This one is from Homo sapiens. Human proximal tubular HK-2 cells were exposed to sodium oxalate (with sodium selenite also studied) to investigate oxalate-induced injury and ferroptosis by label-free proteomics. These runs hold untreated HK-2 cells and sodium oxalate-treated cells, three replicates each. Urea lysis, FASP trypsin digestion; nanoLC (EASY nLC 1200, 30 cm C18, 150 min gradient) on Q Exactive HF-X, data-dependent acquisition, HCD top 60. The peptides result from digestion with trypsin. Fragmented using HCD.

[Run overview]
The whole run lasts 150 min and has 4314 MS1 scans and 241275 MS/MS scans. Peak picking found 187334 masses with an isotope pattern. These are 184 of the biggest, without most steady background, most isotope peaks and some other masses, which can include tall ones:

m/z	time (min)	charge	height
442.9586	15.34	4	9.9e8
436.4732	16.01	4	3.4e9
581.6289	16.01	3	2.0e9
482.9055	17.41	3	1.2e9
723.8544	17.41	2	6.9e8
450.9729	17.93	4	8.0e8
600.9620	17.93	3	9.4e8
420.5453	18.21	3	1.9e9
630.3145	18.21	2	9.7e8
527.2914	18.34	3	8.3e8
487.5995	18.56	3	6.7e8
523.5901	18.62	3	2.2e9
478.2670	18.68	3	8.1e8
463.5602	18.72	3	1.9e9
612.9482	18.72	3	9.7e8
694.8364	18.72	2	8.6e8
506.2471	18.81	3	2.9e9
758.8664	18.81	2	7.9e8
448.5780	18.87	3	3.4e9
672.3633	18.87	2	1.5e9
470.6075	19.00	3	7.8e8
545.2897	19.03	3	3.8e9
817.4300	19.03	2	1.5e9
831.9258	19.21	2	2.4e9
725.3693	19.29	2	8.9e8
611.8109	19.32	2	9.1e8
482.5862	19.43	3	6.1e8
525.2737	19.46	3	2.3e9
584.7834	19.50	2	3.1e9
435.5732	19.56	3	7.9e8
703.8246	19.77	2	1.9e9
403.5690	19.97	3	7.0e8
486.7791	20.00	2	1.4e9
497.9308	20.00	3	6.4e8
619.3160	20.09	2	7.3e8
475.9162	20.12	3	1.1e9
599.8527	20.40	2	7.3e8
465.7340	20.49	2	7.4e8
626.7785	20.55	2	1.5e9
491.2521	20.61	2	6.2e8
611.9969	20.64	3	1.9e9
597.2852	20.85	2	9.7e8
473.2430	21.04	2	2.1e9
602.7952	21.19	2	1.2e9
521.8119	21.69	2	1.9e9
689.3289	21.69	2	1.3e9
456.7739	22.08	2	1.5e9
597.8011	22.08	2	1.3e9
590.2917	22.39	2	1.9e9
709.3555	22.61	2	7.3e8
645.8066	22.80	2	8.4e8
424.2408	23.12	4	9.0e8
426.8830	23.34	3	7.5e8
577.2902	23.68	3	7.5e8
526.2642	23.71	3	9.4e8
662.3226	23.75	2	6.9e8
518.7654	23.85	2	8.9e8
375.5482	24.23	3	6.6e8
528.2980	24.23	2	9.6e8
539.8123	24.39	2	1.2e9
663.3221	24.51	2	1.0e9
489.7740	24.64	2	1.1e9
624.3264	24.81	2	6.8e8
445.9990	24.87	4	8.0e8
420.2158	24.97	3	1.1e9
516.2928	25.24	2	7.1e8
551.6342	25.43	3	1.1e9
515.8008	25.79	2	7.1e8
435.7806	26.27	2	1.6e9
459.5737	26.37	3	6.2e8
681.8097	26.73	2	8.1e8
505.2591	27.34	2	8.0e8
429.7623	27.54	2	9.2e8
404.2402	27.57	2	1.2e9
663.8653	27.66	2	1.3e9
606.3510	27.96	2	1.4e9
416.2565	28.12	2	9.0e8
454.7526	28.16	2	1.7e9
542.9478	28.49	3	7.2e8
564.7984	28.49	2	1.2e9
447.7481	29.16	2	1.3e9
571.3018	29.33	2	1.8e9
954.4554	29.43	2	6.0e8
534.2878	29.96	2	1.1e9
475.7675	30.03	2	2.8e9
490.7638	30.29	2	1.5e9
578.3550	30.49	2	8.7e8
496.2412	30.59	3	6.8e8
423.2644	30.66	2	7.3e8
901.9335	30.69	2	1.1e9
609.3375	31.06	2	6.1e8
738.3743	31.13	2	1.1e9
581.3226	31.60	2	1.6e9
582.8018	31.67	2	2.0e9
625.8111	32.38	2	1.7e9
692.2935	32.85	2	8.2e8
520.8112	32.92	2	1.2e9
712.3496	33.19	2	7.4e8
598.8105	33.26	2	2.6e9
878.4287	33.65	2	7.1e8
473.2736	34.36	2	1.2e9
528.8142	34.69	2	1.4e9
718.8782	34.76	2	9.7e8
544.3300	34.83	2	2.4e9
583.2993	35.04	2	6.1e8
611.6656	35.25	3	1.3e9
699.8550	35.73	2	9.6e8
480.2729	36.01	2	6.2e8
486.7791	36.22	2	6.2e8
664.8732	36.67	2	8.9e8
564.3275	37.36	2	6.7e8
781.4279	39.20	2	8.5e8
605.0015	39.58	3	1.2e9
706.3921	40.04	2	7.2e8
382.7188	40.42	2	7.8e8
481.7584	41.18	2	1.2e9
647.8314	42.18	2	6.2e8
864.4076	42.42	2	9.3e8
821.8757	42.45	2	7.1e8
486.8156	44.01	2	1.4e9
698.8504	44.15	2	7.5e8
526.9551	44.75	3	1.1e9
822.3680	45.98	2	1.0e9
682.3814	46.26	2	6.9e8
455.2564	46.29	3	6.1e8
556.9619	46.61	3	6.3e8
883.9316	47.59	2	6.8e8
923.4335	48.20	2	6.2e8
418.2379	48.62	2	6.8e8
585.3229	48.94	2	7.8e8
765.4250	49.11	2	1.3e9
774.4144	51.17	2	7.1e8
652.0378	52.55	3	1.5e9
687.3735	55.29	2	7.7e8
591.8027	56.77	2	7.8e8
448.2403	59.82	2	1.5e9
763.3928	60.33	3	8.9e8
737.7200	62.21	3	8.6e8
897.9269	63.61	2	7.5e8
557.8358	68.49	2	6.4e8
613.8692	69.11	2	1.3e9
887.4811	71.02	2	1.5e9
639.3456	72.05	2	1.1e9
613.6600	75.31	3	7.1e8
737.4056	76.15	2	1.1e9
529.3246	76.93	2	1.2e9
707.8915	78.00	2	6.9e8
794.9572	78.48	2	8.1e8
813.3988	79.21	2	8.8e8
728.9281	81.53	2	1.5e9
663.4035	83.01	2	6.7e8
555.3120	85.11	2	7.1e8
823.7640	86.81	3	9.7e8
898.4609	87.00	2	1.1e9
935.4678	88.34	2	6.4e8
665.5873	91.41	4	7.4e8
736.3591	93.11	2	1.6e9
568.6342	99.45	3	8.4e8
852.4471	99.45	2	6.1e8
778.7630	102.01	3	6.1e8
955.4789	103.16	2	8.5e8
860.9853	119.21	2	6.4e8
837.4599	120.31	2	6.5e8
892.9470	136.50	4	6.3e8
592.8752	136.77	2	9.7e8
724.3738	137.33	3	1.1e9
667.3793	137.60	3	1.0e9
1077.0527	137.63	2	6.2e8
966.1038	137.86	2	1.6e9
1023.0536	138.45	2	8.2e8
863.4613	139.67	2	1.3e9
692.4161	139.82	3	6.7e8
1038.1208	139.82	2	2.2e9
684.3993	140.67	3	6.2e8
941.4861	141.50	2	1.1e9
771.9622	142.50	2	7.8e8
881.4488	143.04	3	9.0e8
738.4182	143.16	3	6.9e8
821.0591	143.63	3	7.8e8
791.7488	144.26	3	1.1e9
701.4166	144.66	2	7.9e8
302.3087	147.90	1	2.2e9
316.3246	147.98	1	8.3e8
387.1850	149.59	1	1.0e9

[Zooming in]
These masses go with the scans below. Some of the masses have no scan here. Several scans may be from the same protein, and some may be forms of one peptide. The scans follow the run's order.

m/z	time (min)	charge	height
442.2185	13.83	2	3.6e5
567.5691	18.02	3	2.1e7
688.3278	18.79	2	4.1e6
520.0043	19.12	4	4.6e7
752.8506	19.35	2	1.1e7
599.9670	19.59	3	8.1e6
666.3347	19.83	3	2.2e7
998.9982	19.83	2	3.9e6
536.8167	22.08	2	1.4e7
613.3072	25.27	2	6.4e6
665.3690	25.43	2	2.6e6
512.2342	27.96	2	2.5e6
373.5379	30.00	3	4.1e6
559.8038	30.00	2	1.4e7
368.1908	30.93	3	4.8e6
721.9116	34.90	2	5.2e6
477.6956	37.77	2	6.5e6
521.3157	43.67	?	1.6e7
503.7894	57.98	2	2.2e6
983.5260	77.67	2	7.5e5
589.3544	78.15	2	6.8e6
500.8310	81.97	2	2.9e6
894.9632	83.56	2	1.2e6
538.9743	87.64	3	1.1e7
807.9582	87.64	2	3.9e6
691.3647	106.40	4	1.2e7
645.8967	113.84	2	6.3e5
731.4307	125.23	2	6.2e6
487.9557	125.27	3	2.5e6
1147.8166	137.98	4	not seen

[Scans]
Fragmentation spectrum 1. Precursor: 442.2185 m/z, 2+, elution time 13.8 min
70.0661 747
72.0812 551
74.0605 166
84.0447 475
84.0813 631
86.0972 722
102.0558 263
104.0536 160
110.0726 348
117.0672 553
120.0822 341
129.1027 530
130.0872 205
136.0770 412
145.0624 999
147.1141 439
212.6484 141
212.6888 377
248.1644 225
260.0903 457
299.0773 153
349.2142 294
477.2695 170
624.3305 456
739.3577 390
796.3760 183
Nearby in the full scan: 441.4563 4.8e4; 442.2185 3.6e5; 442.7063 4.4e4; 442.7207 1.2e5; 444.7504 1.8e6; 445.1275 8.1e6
Explained peaks: 74.0605 (Imm-T), 84.0447 (Imm-Q-NH3), 84.0813 (Imm-K-NH3), 117.0672 (a2+), 120.0822 (Imm-F), 129.1027 (y1-H2O+), 130.0872 (y1-NH3+), 145.0624 (b2+), 147.1141 (y1+), 248.1644 (y2+), 260.0903 (b3+), 349.2142 (y3+), 477.2695 (y4+), 624.3305 (y5+), 739.3577 (y6+), 796.3760 (y7+)
Call: SGDFQTTK
Confidence in the match: 0.99

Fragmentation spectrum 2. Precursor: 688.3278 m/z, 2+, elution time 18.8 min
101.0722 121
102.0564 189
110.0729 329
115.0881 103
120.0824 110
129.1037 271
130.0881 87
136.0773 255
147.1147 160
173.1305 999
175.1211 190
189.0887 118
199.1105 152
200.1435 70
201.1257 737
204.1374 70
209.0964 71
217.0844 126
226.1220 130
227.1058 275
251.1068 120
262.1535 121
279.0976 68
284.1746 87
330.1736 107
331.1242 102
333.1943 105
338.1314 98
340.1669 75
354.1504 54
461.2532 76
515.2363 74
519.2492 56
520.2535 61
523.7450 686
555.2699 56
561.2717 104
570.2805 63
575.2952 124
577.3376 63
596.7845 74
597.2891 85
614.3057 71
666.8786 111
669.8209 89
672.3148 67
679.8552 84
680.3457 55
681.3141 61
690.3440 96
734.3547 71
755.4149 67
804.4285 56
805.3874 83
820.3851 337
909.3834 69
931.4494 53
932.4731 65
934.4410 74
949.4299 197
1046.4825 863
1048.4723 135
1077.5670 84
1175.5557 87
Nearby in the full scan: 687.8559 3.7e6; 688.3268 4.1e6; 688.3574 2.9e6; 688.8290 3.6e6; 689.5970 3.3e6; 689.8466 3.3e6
Explained peaks: 101.0722 (Imm-Q), 102.0564 (Imm-E), 173.1305 (a2+), 175.1211 (y1+), 199.1105 (EP-CO internal), 201.1257 (b2+), 209.0964 (EP-H2O internal), 227.1058 (EP internal), 262.1535 (y2+), 330.1736 (b3+), 333.1943 (y3+), 461.2532 (y4+), 515.2363 (y9-NH3++), 523.7450 (y9++), 575.2952 (y5+), 672.3148 (y6-NH3+), 820.3851 (y7+), 949.4299 (y8+), 1046.4825 (y9+)
Call: SLEPEMNNQASR
Confidence in the match: 0.99

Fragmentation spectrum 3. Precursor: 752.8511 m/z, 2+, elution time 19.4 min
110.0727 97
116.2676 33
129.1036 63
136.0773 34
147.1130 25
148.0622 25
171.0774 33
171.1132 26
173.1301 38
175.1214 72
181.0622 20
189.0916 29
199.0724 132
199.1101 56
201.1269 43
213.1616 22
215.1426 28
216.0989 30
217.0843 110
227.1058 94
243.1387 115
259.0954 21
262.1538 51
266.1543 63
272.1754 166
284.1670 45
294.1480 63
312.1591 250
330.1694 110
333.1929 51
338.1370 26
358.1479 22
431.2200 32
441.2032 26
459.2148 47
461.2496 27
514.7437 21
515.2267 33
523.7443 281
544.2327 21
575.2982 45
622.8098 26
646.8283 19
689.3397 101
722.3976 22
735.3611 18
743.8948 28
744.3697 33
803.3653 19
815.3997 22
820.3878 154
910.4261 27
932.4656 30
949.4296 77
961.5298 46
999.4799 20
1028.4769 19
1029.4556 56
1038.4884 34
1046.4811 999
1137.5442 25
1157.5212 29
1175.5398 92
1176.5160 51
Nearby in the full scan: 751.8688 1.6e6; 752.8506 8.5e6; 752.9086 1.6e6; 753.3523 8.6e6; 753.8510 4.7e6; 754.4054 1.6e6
Relative to scan 2, this peptide measures about 129.05 Da heavier. Recurring here: that scan's y2+, y3+, y4+, y5+, y7+, y8+, y9+ and y9++. Moved by the same mass: scan 2's b2+ to 330.1694 (b3+ here), b3+ to 459.2148 (b4+ here).
Explained peaks: 173.1301 (SL-CO internal), 175.1214 (y1+), 189.0916 (a2+), 199.0724 (b2-H2O+), 199.1101 (EP-CO internal), 201.1269 (SL internal), 215.1426 (LE-CO internal), 217.0843 (b2+), 227.1058 (EP internal), 243.1387 (LE internal), 262.1538 (y2+), 312.1591 (b3-H2O+), 330.1694 (b3+), 333.1929 (y3+), 358.1479 (PEM internal), 431.2200 (a4+), 441.2032 (b4-H2O+), 459.2148 (b4+), 461.2496 (y4+), 514.7437 (y9-H2O++), 515.2267 (y9-NH3++), 523.7443 (y9++), 575.2982 (y5+), 689.3397 (y6+), 803.3653 (y7-NH3+), 820.3878 (y7+), 949.4296 (y8+), 1028.4769 (y9-H2O+), 1029.4556 (y9-NH3+), 1046.4811 (y9+), 1157.5212 (y10-H2O+), 1175.5398 (y10+)
Call: ESLEPEMNNQASR
Confidence in the match: 0.99

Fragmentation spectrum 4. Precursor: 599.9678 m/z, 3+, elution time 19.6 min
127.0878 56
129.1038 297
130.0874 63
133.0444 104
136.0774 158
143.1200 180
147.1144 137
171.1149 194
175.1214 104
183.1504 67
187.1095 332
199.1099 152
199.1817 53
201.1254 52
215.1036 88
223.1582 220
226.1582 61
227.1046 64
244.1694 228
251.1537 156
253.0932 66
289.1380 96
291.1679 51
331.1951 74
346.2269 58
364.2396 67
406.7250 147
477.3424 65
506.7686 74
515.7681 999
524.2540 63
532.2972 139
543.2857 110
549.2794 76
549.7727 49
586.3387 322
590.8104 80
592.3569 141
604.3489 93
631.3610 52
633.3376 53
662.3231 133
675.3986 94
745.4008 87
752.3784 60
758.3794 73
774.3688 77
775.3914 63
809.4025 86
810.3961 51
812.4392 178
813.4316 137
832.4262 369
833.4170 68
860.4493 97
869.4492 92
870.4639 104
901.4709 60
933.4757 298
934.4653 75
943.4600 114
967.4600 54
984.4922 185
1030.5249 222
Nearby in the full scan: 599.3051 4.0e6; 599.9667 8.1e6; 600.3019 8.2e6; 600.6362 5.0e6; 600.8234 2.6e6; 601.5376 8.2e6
Explained peaks: 129.1038 (y1-H2O+), 130.0874 (y1-NH3+), 133.0444 (Imm-C(cam)), 147.1144 (y1+), 223.1582 (a2+), 226.1582 (y2-H2O+), 244.1694 (y2+), 251.1537 (b2+), 346.2269 (b3-H2O+), 364.2396 (b3+), 532.2972 (y4+), 592.3569 (b5+), 631.3610 (y5+), 745.4008 (y6+), 752.3784 (b6+), 774.3688 (y13++), 809.4025 (b7+), 860.4493 (y7+)
Call: HILLDC(+57.02)GEDNVC(+57.02)KPK
Confidence in the match: 0.99

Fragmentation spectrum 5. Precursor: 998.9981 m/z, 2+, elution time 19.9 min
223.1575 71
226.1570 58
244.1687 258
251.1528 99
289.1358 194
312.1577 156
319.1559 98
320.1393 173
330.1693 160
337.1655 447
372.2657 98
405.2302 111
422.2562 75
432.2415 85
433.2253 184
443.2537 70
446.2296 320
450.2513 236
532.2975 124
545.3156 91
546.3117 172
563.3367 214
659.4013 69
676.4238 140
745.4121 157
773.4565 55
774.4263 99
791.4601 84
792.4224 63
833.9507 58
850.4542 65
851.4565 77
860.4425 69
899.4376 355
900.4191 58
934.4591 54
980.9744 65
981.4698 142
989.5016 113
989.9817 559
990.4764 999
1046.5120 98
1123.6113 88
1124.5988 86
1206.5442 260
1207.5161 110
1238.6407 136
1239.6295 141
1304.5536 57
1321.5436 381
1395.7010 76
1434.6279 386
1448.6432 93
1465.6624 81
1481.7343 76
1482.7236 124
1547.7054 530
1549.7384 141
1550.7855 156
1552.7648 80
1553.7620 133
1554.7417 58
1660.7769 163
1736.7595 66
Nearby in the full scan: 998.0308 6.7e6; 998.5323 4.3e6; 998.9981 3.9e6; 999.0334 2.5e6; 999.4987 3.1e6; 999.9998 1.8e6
Against scan 4, the neutral mass is about 199.10 Da heavier. Recurring here: scan 4's y2+, y4+, y6+ and y7+. Moved by the same mass: that scan's b2+ to 450.2513 (b4+ here), b3+ to 563.3367 (b5+ here), b5+ to 791.4601 (b7+ here).
Explained peaks: 223.1575 (HI-CO internal), 226.1570 (y2-H2O+), 244.1687 (y2+), 251.1528 (HI internal), 289.1358 (C(+57.02)K internal), 319.1559 (b3-H2O+), 320.1393 (b3-NH3+), 337.1655 (b3+), 372.2657 (y3+), 422.2562 (a4+), 432.2415 (b4-H2O+), 433.2253 (b4-NH3+), 450.2513 (b4+), 532.2975 (y4+), 545.3156 (b5-H2O+), 546.3117 (b5-NH3+), 563.3367 (b5+), 659.4013 (b6-NH3+), 676.4238 (b6+), 745.4121 (y6+), 774.4263 (b7-NH3+), 791.4601 (b7+), 860.4425 (y7+), 899.4376 (y15++), 934.4591 (b8-NH3+), 989.5016 (y8+), 989.9817 (p-H2O++), 990.4764 (p-NH3++), 1046.5120 (y9+), 1206.5442 (y10+), 1304.5536 (y11-NH3+), 1321.5436 (y11+), 1434.6279 (y12+), 1448.6432 (b13-NH3+), 1465.6624 (b13+), 1736.7595 (b15-NH3+)
Call: QAHILLDC(+57.02)GEDNVC(+57.02)KPK
Confidence in the match: 0.99

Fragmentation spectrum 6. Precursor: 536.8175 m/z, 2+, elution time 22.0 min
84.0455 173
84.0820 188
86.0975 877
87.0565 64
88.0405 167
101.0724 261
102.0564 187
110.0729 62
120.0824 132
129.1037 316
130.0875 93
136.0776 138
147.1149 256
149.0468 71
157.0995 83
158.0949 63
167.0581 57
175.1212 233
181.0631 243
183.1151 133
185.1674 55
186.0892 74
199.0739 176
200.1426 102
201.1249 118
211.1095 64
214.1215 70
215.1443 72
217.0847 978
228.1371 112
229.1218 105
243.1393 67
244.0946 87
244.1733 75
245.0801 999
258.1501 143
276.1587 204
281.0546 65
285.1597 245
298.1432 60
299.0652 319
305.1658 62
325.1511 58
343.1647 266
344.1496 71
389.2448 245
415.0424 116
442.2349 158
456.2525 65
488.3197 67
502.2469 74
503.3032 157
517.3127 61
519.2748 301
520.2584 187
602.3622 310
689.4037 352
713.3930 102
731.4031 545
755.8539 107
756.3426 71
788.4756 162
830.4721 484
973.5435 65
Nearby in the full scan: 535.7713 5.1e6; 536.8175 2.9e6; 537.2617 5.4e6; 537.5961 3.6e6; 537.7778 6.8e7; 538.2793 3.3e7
Explained peaks: 84.0455 (Imm-Q-NH3), 86.0975 (Imm-L/I), 101.0724 (Imm-Q), 129.1037 (a2+), 157.0995 (b2+), 158.0949 (y1-NH3+), 175.1212 (y1+), 285.1597 (b3+), 503.3032 (y4+), 602.3622 (y5+), 689.4037 (y6+), 788.4756 (y7+), 973.5435 (y9+)
Call: VGQVSVSLQR
Confidence in the match: 0.99

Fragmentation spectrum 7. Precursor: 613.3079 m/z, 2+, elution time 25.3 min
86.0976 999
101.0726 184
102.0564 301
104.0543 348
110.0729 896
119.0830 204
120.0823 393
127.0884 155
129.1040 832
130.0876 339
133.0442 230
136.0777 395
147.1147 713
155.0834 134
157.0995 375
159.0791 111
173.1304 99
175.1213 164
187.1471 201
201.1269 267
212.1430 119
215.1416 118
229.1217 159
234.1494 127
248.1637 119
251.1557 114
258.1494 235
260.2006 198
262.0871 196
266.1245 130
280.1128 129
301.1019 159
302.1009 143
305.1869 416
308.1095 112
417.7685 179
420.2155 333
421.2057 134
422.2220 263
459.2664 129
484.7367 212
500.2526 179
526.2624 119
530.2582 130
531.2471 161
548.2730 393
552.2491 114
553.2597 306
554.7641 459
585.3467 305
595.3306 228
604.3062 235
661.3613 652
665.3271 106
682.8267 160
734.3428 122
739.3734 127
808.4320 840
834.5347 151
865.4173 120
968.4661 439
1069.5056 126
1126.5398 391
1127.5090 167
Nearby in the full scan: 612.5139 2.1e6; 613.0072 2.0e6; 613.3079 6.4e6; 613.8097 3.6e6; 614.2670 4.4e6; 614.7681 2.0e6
Explained peaks: 86.0976 (Imm-L/I), 101.0726 (Imm-Q), 120.0823 (Imm-F), 129.1040 (a2+), 130.0876 (y1-NH3+), 133.0442 (Imm-C(cam)), 147.1147 (y1+), 157.0995 (b2+), 159.0791 (GT internal), 248.1637 (y2+), 258.1494 (b3+), 262.0871 (TC(+57.02) internal), 266.1245 (y5-NH3++), 305.1869 (y3+), 308.1095 (C(+57.02)F internal), 420.2155 (y4+), 484.7367 (y8++), 531.2471 (y5-NH3+), 548.2730 (y5+), 554.7641 (y10-H2O++), 604.3062 (p-H2O++), 661.3613 (y6+), 808.4320 (y7+), 968.4661 (y8+), 1069.5056 (y9+), 1126.5398 (y10+)
Call: VGTC(+57.02)FLQDGTK
Confidence in the match: 0.99

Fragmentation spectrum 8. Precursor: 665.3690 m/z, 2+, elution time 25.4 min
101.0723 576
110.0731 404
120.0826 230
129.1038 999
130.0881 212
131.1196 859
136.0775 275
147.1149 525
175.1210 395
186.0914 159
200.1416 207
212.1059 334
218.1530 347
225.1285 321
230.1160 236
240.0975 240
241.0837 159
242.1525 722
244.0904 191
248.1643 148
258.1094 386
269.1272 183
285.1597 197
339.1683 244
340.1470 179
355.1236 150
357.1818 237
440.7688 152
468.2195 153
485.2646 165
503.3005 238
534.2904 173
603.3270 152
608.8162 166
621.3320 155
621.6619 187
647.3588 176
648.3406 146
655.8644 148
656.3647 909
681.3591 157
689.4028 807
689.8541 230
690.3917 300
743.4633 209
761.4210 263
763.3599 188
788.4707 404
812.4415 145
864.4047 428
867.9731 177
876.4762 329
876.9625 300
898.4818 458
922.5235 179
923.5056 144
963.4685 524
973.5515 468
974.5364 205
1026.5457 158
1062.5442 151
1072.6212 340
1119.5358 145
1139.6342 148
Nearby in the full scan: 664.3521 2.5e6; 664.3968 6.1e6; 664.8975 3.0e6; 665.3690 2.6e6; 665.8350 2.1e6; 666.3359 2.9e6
Relative to scan 6, this peptide measures about 257.10 Da heavier. Shared peaks include scan 6's y1+, y4+, y6+, y7+ and y9+.
Explained peaks: 101.0723 (a1+), 175.1210 (y1+), 230.1160 (a2+), 240.0975 (b2-H2O+), 241.0837 (b2-NH3+), 258.1094 (b2+), 285.1597 (VGQ internal), 339.1683 (b3-H2O+), 357.1818 (b3+), 503.3005 (y4+), 656.3647 (p-H2O++), 689.4028 (y6+), 788.4707 (y7+), 973.5515 (y9+), 1072.6212 (y10+)
Call: QEVGQVSVSLQR
Confidence in the match: 0.99

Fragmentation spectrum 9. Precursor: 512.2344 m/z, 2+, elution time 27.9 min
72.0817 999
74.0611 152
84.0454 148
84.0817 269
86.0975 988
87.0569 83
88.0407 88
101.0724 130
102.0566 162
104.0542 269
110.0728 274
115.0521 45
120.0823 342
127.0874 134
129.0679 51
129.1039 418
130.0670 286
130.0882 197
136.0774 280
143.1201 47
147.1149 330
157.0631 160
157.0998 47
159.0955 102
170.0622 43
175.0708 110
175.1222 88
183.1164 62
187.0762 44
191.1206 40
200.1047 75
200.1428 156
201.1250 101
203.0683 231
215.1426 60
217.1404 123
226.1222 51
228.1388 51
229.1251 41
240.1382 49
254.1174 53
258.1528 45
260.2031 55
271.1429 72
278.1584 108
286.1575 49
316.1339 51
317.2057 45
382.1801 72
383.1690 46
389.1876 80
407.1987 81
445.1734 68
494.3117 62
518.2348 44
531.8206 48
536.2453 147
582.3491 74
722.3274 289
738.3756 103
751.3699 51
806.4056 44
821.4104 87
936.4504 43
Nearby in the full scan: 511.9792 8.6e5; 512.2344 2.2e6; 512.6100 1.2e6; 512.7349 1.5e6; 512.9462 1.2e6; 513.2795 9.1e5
Explained peaks: 72.0817 (Imm-V), 84.0454 (Imm-E-H2O), 84.0817 (Imm-K-NH3), 88.0407 (Imm-D), 102.0566 (Imm-E), 104.0542 (Imm-M), 129.1039 (y1-H2O+), 130.0882 (y1-NH3+), 147.1149 (y1+), 159.0955 (Imm-W), 175.0708 (a2+), 203.0683 (b2+), 278.1584 (y2+), 389.1876 (y3-H2O+), 407.1987 (y3+), 518.2348 (y4-H2O+), 536.2453 (y4+), 722.3274 (y5+)
Call: SDVWEEMK
Confidence in the match: 0.99

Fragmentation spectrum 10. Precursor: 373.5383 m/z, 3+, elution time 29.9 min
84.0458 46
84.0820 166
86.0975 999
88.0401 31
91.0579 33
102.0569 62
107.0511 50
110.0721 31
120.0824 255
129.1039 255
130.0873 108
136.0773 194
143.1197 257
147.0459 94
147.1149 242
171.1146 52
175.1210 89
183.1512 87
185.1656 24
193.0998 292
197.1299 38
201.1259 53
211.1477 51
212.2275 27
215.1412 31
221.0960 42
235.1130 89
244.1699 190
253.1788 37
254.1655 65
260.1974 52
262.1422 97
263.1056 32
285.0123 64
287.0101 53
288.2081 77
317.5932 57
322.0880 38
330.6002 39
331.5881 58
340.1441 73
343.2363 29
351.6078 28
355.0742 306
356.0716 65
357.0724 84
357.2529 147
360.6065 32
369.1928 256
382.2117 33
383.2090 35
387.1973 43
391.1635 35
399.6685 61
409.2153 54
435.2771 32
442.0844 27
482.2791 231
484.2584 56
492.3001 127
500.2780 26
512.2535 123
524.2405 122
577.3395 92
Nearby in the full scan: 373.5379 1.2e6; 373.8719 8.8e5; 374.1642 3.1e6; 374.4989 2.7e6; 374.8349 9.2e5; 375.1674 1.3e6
Explained peaks: 84.0820 (Imm-K-NH3), 86.0975 (Imm-L/I), 88.0401 (Imm-D), 120.0824 (Imm-F), 129.1039 (y1-H2O+), 130.0873 (y1-NH3+), 147.1149 (y1+), 254.1655 (b2+), 262.1422 (y2+), 369.1928 (b3+), 409.2153 (y3+), 482.2791 (b4+), 524.2405 (y4+)
Call: RPDLIDFDK
Confidence in the match: 0.99

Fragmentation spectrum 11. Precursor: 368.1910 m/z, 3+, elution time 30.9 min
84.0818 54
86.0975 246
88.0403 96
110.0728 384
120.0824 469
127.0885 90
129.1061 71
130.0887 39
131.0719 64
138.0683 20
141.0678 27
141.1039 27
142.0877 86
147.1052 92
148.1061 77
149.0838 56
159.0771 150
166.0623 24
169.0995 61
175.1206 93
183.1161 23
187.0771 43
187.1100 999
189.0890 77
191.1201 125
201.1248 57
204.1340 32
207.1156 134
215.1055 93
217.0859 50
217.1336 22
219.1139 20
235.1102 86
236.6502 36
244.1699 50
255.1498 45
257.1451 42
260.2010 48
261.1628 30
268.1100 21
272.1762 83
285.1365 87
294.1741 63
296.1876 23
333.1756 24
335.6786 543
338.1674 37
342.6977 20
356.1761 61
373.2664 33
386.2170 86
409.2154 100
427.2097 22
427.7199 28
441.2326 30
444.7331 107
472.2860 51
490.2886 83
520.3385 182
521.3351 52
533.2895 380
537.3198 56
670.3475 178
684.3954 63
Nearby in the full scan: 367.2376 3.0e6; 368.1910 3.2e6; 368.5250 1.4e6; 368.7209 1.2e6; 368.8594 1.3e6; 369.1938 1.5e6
Explained peaks: 88.0403 (a1+), 110.0728 (Imm-H), 120.0824 (Imm-F), 175.1206 (y1+), 187.1100 (a2+), 191.1201 (AF-CO internal), 215.1055 (b2+), 219.1139 (AF internal), 255.1498 (y2-NH3+), 257.1451 (FH-CO internal), 272.1762 (y2+), 285.1365 (FH internal), 335.6786 (y5++), 356.1761 (AFH internal), 386.2170 (y3+), 409.2154 (y6++), 444.7331 (y7++), 533.2895 (y4+), 670.3475 (y5+)
Call: DVAFHFNPR
Confidence in the match: 0.99

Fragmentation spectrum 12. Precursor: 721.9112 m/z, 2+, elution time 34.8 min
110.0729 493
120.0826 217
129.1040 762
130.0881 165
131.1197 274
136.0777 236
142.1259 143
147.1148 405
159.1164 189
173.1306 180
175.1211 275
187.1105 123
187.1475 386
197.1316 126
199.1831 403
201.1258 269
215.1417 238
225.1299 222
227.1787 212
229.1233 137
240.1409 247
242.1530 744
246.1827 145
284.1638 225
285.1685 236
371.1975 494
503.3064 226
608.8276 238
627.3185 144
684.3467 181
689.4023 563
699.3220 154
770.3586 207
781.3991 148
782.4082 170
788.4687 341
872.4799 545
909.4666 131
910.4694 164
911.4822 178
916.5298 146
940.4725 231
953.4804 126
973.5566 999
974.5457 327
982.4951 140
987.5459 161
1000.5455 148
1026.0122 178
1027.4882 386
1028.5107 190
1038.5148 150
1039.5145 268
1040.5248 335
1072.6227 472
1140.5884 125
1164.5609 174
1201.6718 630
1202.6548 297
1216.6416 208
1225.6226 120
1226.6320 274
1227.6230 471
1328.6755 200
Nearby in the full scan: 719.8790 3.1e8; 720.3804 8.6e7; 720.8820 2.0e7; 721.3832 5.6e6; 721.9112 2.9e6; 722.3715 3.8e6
Against scan 8, the neutral mass is about 113.08 Da heavier. Recurring here: that scan's y1+, y6+, y7+, y9+ and y10+. Moved by the same mass: scan 8's b2+ to 371.1975 (b3+ here).
Explained peaks: 175.1211 (y1+), 242.1530 (b2+), 285.1685 (y2-H2O+), 371.1975 (b3+), 689.4023 (y6+), 788.4687 (y7+), 916.5298 (y8+), 973.5566 (y9+), 1072.6227 (y10+), 1201.6718 (y11+)
Call: LQEVGQVSVSLQR
Confidence in the match: 0.99

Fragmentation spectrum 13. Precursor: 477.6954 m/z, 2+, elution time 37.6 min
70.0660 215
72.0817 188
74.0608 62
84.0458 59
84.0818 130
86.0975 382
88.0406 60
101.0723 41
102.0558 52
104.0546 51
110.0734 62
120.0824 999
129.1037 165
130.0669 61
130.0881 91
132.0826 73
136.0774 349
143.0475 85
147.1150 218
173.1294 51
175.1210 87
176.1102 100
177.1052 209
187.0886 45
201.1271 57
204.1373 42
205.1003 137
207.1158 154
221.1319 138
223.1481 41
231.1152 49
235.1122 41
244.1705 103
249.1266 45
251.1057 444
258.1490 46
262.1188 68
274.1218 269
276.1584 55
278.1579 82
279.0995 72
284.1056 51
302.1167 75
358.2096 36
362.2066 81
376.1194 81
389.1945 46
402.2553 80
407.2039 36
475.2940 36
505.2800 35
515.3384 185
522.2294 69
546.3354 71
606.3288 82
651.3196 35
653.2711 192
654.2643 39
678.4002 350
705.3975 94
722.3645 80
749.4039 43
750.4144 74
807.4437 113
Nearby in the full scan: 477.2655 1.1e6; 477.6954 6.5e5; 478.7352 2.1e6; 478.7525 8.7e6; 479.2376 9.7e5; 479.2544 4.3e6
Explained peaks: 84.0458 (Imm-E-H2O), 84.0818 (Imm-K-NH3), 88.0406 (a1+), 102.0558 (Imm-E), 104.0546 (Imm-M), 129.1037 (y1-H2O+), 130.0881 (y1-NH3+), 147.1150 (y1+), 274.1218 (a2+), 278.1579 (y2+), 284.1056 (b2-H2O+), 302.1167 (b2+), 389.1945 (y3-H2O+), 407.2039 (y3+), 522.2294 (y4+), 653.2711 (y5+)
Call: DWMDEMK
Confidence in the match: 0.85
Lower-ranked matches: anything else, probability 0.15

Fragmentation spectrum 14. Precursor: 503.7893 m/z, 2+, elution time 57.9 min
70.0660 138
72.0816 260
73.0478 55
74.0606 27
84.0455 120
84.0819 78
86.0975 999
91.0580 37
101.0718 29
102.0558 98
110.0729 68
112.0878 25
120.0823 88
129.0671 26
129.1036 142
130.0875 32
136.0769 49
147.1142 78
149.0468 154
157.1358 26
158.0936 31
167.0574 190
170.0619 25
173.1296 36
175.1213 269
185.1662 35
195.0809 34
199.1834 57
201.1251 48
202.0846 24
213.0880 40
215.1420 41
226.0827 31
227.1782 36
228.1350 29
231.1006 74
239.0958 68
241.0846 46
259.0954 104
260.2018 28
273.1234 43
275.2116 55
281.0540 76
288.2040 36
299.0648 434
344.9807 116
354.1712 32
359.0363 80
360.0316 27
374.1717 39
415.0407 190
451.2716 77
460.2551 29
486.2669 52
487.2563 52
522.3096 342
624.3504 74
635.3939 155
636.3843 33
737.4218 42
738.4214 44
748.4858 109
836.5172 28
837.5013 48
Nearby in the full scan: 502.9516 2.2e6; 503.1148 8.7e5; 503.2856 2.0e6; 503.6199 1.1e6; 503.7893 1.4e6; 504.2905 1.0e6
Explained peaks: 84.0455 (Imm-E-H2O), 86.0975 (Imm-L/I), 102.0558 (a1+), 112.0878 (Imm-R-NH3), 136.0769 (Imm-Y), 158.0936 (y1-NH3+), 175.1213 (y1+), 199.1834 (LI-CO internal), 227.1782 (LI internal), 231.1006 (a2+), 241.0846 (b2-H2O+), 259.0954 (b2+), 288.2040 (y2+), 354.1712 (b3-H2O+), 451.2716 (y3+), 522.3096 (y4+), 635.3939 (y5+), 748.4858 (y6+)
Call: EELIAYLR
Confidence in the match: 0.99

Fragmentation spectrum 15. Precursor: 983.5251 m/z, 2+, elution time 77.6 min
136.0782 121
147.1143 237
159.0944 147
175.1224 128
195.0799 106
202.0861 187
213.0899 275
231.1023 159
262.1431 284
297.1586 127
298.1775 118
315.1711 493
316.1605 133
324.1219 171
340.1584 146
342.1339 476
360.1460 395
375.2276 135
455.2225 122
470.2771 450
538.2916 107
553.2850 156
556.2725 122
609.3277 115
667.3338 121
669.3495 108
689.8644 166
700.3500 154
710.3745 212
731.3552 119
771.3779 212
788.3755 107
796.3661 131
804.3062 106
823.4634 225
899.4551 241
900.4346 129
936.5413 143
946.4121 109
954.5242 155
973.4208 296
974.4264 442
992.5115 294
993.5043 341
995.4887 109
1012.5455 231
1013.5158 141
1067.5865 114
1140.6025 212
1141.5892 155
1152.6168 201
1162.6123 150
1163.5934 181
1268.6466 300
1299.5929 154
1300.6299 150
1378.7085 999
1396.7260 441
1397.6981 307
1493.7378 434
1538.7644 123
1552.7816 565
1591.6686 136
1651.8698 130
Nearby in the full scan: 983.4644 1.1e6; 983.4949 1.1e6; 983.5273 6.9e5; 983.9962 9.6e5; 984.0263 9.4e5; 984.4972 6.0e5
Explained peaks: 136.0782 (Imm-Y), 175.1224 (y1+), 202.0861 (b2+), 297.1586 (b3-H2O+), 315.1711 (b3+), 553.2850 (y4+), 689.8644 (y11-H2O++), 700.3500 (y5+), 771.3779 (y6+), 899.4551 (y7+), 954.5242 (b9+), 995.4887 (y8-NH3+), 1012.5455 (y8+), 1067.5865 (b10+), 1140.6025 (y9+), 1268.6466 (y10+), 1378.7085 (y11-H2O+), 1396.7260 (b13-NH3+), 1552.7816 (y13+), 1651.8698 (y14+)
Call: NSLVGVQQQLQAFNTYR
Confidence in the match: 0.99

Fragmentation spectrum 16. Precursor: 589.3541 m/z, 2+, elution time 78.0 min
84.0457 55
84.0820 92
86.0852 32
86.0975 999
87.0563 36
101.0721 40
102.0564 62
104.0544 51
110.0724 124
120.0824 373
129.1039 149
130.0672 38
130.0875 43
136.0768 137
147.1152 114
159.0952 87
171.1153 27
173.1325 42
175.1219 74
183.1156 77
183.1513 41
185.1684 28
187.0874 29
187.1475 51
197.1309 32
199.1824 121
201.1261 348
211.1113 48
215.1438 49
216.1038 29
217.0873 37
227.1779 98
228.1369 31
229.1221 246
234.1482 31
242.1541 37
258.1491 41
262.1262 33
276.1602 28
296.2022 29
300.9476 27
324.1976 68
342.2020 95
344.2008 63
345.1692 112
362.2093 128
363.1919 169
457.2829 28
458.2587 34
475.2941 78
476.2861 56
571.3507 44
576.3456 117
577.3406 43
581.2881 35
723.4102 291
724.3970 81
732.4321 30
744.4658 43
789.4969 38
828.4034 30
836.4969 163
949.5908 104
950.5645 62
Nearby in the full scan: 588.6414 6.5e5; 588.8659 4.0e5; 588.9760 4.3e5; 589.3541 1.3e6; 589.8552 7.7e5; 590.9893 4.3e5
Explained peaks: 84.0457 (Imm-E-H2O), 84.0820 (Imm-K-NH3), 86.0975 (Imm-L/I), 101.0721 (Imm-Q), 102.0564 (a1+), 120.0824 (Imm-F), 129.1039 (y1-H2O+), 130.0875 (y1-NH3+), 147.1152 (y1+), 187.1475 (TI-CO internal), 197.1309 (TI-H2O internal), 199.1824 (LL-CO internal), 201.1261 (a2+), 211.1113 (b2-H2O+), 215.1438 (TI internal), 227.1779 (LL internal), 229.1221 (b2+), 234.1482 (y2+), 242.1541 (IQ internal), 324.1976 (b3-H2O+), 342.2020 (b3+), 344.2008 (y3-H2O+), 362.2093 (y3+), 457.2829 (y4-H2O+), 475.2941 (y4+), 576.3456 (y5+), 723.4102 (y6+), 836.4969 (y7+), 949.5908 (y8+)
Call: EVLLFTIQSK
Confidence in the match: 0.99

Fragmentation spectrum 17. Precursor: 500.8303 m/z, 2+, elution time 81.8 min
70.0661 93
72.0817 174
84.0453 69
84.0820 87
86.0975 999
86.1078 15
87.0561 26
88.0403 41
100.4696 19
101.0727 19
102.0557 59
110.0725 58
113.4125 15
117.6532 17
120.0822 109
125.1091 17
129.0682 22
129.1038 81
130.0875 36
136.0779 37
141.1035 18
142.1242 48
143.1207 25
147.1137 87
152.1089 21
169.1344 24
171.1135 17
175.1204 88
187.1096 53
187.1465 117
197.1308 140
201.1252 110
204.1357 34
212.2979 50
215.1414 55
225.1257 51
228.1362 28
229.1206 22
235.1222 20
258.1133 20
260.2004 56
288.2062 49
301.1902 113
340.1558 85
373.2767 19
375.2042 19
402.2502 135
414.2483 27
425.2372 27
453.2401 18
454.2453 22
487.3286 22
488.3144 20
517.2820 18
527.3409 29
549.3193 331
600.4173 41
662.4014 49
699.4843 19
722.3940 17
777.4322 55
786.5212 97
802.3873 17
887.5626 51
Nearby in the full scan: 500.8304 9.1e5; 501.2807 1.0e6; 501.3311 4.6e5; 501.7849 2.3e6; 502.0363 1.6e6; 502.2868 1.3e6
Explained peaks: 72.0817 (Imm-V), 84.0820 (Imm-K-NH3), 86.0975 (Imm-L/I), 87.0561 (Imm-N), 129.1038 (y1-H2O+), 130.0875 (y1-NH3+), 147.1137 (y1+), 187.1096 (SV internal), 187.1465 (a2+), 197.1308 (b2-H2O+), 215.1414 (b2+), 228.1362 (NI internal), 260.2004 (y2+), 373.2767 (y3+), 600.4173 (y5+), 699.4843 (y6+), 786.5212 (y7+), 887.5626 (y8+)
Call: LTSVNILLK
Confidence in the match: 0.99

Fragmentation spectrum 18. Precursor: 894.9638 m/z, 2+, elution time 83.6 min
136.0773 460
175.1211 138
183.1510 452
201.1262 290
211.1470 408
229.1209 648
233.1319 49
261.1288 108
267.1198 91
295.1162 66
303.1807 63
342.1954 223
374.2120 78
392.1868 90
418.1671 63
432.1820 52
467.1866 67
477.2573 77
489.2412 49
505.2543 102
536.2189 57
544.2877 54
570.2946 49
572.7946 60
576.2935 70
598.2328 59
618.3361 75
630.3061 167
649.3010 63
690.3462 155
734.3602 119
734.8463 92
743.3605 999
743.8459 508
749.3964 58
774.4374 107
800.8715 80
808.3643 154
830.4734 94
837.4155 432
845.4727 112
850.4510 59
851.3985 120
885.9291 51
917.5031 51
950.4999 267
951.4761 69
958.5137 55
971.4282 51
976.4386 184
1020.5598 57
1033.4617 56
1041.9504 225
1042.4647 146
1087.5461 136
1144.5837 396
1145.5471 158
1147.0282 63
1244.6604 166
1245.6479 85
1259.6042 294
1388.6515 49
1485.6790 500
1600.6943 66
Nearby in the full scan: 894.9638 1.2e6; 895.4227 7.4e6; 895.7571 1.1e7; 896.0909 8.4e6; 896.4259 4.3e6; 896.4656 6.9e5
Explained peaks: 175.1211 (y1+), 303.1807 (y2+), 432.1820 (b4+), 618.3361 (y5+), 774.4374 (y7+), 845.4727 (y8+), 1244.6604 (y12+)
Call: STQDLGNDLAGVMALQR
Confidence in the match: 0.65
Lower-ranked matches: anything else, probability 0.35

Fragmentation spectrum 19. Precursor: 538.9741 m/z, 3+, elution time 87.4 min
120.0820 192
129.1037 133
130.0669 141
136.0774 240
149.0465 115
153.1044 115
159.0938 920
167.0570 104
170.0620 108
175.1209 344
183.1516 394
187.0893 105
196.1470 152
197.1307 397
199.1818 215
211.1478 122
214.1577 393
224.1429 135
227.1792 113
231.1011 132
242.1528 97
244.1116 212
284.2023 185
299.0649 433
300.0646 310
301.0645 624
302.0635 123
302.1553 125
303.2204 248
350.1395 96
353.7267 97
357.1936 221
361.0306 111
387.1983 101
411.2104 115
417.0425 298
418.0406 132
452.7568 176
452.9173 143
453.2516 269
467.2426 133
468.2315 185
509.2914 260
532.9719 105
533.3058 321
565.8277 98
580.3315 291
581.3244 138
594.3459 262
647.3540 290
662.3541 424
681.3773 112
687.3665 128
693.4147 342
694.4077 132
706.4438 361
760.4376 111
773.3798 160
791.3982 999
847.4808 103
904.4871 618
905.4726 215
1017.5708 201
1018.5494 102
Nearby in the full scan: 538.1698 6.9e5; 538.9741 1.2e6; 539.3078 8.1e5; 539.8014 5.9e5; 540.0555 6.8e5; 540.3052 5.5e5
Explained peaks: 159.0938 (Imm-W), 175.1209 (y1+), 199.1818 (LL-CO internal), 214.1577 (a2+), 224.1429 (b2-H2O+), 227.1792 (LL internal), 231.1011 (ET internal), 242.1528 (b2+), 244.1116 (WG internal), 284.2023 (GLL internal), 303.2204 (y2+), 357.1936 (LWG internal), 387.1983 (y6-H2O++), 411.2104 (b3-NH3+), 467.2426 (b4-H2O+), 468.2315 (b4-NH3+), 509.2914 (y8++), 532.9719 (p-H2O+++), 533.3058 (y4+), 565.8277 (y9++), 580.3315 (b5-H2O+), 581.3244 (b5-NH3+), 594.3459 (y10++), 662.3541 (y5+), 687.3665 (y11++), 693.4147 (b6-H2O+), 694.4077 (b6-NH3+), 773.3798 (y6-H2O+), 791.3982 (y6+), 904.4871 (y7+), 1017.5708 (y8+)
Call: QLWGLLIEETEKR
Confidence in the match: 0.99

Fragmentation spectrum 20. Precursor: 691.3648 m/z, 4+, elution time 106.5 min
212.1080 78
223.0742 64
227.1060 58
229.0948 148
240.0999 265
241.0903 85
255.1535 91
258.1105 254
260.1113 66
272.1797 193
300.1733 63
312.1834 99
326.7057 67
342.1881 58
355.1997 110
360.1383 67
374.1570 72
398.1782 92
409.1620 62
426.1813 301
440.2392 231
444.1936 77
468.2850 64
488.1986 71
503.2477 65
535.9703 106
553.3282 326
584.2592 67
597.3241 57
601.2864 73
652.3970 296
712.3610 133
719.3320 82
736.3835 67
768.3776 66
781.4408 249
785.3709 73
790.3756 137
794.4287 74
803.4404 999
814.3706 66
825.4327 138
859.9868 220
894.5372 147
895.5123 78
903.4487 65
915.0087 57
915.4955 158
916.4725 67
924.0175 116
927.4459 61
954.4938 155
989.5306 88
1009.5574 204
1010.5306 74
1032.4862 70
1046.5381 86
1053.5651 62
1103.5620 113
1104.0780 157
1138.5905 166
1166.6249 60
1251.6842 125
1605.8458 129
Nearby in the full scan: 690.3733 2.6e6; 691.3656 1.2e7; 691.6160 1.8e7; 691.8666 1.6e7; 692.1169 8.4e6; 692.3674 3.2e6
Explained peaks: 212.1080 (y3-NH3++), 227.1060 (PE internal), 229.0948 (NN internal), 240.0999 (b2-H2O+), 258.1105 (b2+), 260.1113 (MQ internal), 272.1797 (WL-CO internal), 300.1733 (WL internal), 312.1834 (y2+), 326.7057 (y5++), 355.1997 (PEK internal), 360.1383 (NNM internal), 426.1813 (b3-H2O+), 440.2392 (y3+), 444.1936 (b3+), 468.2850 (IPEK internal), 488.1986 (NNMQ internal), 535.9703 (y13+++), 553.3282 (y4+), 652.3970 (y5+), 712.3610 (PEKLED internal), 781.4408 (y6+), 785.3709 (b6+), 794.4287 (y13-H2O++), 803.4404 (y13++), 859.9868 (y14++), 894.5372 (y7+), 915.0087 (y15-H2O++), 915.4955 (y15-NH3++), 924.0175 (y15++), 989.5306 (y16++), 1009.5574 (y8+), 1046.5381 (y17++), 1103.5620 (y18++), 1138.5905 (y9+), 1251.6842 (y10+), 1605.8458 (y13+)
Call: EQWLNNMQIPEKLEDLEVIQHR
Confidence in the match: 0.99

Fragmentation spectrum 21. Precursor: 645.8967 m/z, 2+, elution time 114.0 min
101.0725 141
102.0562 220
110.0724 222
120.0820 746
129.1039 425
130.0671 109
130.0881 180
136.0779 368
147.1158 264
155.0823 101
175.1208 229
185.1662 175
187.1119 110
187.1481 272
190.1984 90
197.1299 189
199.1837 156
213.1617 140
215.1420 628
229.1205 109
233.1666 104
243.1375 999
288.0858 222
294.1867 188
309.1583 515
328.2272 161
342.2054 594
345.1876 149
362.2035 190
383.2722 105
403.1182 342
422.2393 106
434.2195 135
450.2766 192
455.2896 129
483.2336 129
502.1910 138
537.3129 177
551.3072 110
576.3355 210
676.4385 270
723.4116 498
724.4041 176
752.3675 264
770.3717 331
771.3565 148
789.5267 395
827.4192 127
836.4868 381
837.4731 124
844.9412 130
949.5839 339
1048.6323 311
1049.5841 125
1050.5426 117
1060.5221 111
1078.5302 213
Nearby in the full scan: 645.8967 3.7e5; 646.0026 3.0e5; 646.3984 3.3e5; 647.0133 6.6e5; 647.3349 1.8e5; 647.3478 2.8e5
Compared with scan 16, the neutral mass is about 113.09 Da heavier. Recurring here: scan 16's y1+, y3+, y5+, y6+, y7+ and y8+. Moved by the same mass: scan 16's b2+ to 342.2054 (b3+ here), b3+ to 455.2896 (b4+ here).
Explained peaks: 101.0725 (Imm-Q), 102.0562 (Imm-E), 120.0820 (Imm-F), 129.1039 (y1-H2O+), 130.0881 (y1-NH3+), 147.1158 (y1+), 215.1420 (a2+), 243.1375 (b2+), 342.2054 (b3+), 362.2035 (y3+), 455.2896 (b4+), 576.3355 (y5+), 723.4116 (y6+), 836.4868 (y7+), 949.5839 (y8+), 1048.6323 (y9+)
Call: LEVLLFTIQSK
Confidence in the match: 0.99

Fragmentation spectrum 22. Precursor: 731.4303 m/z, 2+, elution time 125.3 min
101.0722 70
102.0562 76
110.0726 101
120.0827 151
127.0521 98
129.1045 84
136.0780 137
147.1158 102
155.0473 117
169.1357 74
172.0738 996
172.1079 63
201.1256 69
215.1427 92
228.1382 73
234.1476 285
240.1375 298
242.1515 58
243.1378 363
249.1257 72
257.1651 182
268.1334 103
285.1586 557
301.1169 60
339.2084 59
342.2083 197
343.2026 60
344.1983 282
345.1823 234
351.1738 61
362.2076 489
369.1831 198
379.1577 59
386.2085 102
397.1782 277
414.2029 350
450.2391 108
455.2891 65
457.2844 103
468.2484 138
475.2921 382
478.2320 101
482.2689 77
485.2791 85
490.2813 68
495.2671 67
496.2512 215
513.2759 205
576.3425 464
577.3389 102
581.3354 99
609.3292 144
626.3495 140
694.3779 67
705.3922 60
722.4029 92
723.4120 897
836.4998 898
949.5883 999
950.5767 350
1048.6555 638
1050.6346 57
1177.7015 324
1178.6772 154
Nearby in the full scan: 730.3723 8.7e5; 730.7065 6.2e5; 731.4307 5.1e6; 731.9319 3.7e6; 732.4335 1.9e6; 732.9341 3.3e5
Against scan 21, the neutral mass is about 171.07 Da heavier. Recurring here: scan 21's y1+, y3+, y5+, y6+, y7+, y8+ and y9+. Moved by the same mass: scan 21's b2+ to 414.2029 (b4+ here), b3+ to 513.2759 (b5+ here), b4+ to 626.3495 (b6+ here).
Explained peaks: 101.0722 (Imm-Q), 102.0562 (Imm-E), 120.0827 (Imm-F), 129.1045 (y1-H2O+), 147.1158 (y1+), 155.0473 (b2-NH3+), 172.0738 (b2+), 215.1427 (TI internal), 228.1382 (NL internal), 234.1476 (y2+), 242.1515 (IQ internal), 243.1378 (LE internal), 249.1257 (FT internal), 257.1651 (a3+), 268.1334 (b3-NH3+), 285.1586 (b3+), 342.2083 (LEV internal), 343.2026 (TIQ internal), 344.1983 (y3-H2O+), 345.1823 (y3-NH3+), 362.2076 (y3+), 386.2085 (a4+), 397.1782 (b4-NH3+), 414.2029 (b4+), 455.2891 (LEVL internal), 457.2844 (y4-H2O+), 475.2921 (y4+), 485.2791 (a5+), 495.2671 (b5-H2O+), 496.2512 (b5-NH3+), 513.2759 (b5+), 576.3425 (y5+), 609.3292 (b6-NH3+), 626.3495 (b6+), 705.3922 (y6-H2O+), 723.4120 (y6+), 836.4998 (y7+), 949.5883 (y8+), 1048.6555 (y9+), 1177.7015 (y10+)
Call: GNLEVLLFTIQSK
Confidence in the match: 0.99

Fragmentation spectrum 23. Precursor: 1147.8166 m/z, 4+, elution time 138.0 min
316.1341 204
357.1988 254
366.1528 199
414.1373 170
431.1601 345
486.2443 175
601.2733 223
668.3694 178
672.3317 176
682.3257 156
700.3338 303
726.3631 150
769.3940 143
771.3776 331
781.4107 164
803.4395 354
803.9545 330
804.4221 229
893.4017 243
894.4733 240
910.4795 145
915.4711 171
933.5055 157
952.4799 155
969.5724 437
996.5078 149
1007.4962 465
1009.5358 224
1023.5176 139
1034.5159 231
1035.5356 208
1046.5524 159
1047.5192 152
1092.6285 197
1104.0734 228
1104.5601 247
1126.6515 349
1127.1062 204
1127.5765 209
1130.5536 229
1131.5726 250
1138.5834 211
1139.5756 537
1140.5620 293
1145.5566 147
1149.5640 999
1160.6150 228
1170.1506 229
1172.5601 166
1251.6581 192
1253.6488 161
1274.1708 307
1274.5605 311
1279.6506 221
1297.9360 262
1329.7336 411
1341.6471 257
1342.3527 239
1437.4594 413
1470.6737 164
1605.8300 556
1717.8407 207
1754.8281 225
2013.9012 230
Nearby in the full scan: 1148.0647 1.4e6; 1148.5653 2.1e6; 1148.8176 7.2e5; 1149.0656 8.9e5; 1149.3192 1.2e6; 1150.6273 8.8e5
Against scan 20, this peptide measures about 1825.81 Da heavier. The peaks in common include scan 20's y8+, y9+, y10+, y13+, y13++ and y17++.
Explained peaks: 366.1528 (b3+), 803.4395 (y13++), 1007.4962 (y24+++), 1009.5358 (y8+), 1046.5524 (y17++), 1104.0734 (y18++), 1138.5834 (y9+), 1145.5566 (y27+++), 1160.6150 (y19++), 1251.6581 (y10+), 1253.6488 (y20++), 1279.6506 (y30+++), 1341.6471 (y32+++), 1605.8300 (y13+), 1717.8407 (y27++)
Call: MFSEADAC(+57.02)ELWIDEKEQWLN(+0.98)NMQIPEKLEDLEVIQHR
Confidence in the match: 0.50
Lower-ranked matches: MFSEADAC(+57.02)ELWIDEKEQWLNNMQIPEKLEDLEVIQHR at M+1, probability 0.25; MFSEADAC(+57.02)ELWIDEKEQWLNN(+0.98)MQIPEKLEDLEVIQHR, probability 0.05; anything else, probability 0.20

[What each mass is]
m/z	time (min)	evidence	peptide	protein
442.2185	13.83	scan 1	SGDFQTTK	ITGAV
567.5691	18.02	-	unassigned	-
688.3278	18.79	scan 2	SLEPEMNNQASR	SPTBN1
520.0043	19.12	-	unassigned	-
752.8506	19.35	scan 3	ESLEPEMNNQASR	SPTBN1
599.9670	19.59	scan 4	HILLDC(+57.02)GEDNVC(+57.02)KPK	ITGAV
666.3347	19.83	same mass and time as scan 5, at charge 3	QAHILLDC(+57.02)GEDNVC(+57.02)KPK	ITGAV
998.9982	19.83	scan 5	QAHILLDC(+57.02)GEDNVC(+57.02)KPK	ITGAV
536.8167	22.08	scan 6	VGQVSVSLQR	ITGAV
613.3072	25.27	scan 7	VGTC(+57.02)FLQDGTK	ITGAV
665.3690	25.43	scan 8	QEVGQVSVSLQR	ITGAV
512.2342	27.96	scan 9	SDVWEEMK	SPTBN1
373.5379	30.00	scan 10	RPDLIDFDK	SPTBN1 (or a close relative)
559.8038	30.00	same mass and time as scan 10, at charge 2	RPDLIDFDK	SPTBN1 (or a close relative)
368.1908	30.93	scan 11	DVAFHFNPR	LGALS8 (or a close relative)
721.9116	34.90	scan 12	LQEVGQVSVSLQR	ITGAV
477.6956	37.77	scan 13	DWMDEMK	SPTBN1
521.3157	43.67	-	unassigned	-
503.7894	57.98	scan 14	EELIAYLR	ITGAV
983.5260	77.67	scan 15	NSLVGVQQQLQAFNTYR	SPTBN1
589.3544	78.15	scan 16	EVLLFTIQSK	SPTBN1 (or a close relative)
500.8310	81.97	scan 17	LTSVNILLK	SPTBN1 (or a close relative)
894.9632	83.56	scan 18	STQDLGNDLAGVMALQR (uncertain)	SPTBN1, if the peptide is right
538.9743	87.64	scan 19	QLWGLLIEETEKR	SPTBN1
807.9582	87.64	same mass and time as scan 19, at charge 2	QLWGLLIEETEKR	SPTBN1
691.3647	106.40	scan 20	EQWLNNMQIPEKLEDLEVIQHR	SPTBN1
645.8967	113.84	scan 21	LEVLLFTIQSK	SPTBN1 (or a close relative)
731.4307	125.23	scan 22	GNLEVLLFTIQSK	SPTBN1 (or a close relative)
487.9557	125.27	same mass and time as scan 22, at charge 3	GNLEVLLFTIQSK	SPTBN1 (or a close relative)
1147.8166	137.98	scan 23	MFSEADAC(+57.02)ELWIDEKEQWLN(+0.98)NMQIPEKLEDLEVIQHR (modification uncertain)	SPTBN1

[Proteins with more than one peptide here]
- Scans 1, 4, 5, 6, 7, 8, 12 and 14: 8 peptides of Integrin alpha-V (ITGAV, P06756). These scans cover residues 155-165, 339-351, 353-360, 566-573 and 619-635 of its 1048 residues.
- Scans 2, 3, 9, 10, 13, 15, 16, 17, 19, 20, 21, 22 and 23: 13 peptides of Spectrin beta chain, non-erythrocytic 1 (SPTBN1, Q01082). These scans cover residues 216-224, 332-348, 360-372, 542-548, 854-890, 892-904, 1041-1048, 1412-1420 and 1572-1584 of its 2364 residues. 5 of the peptides could also come from a close relative. Scan 18 may belong here too.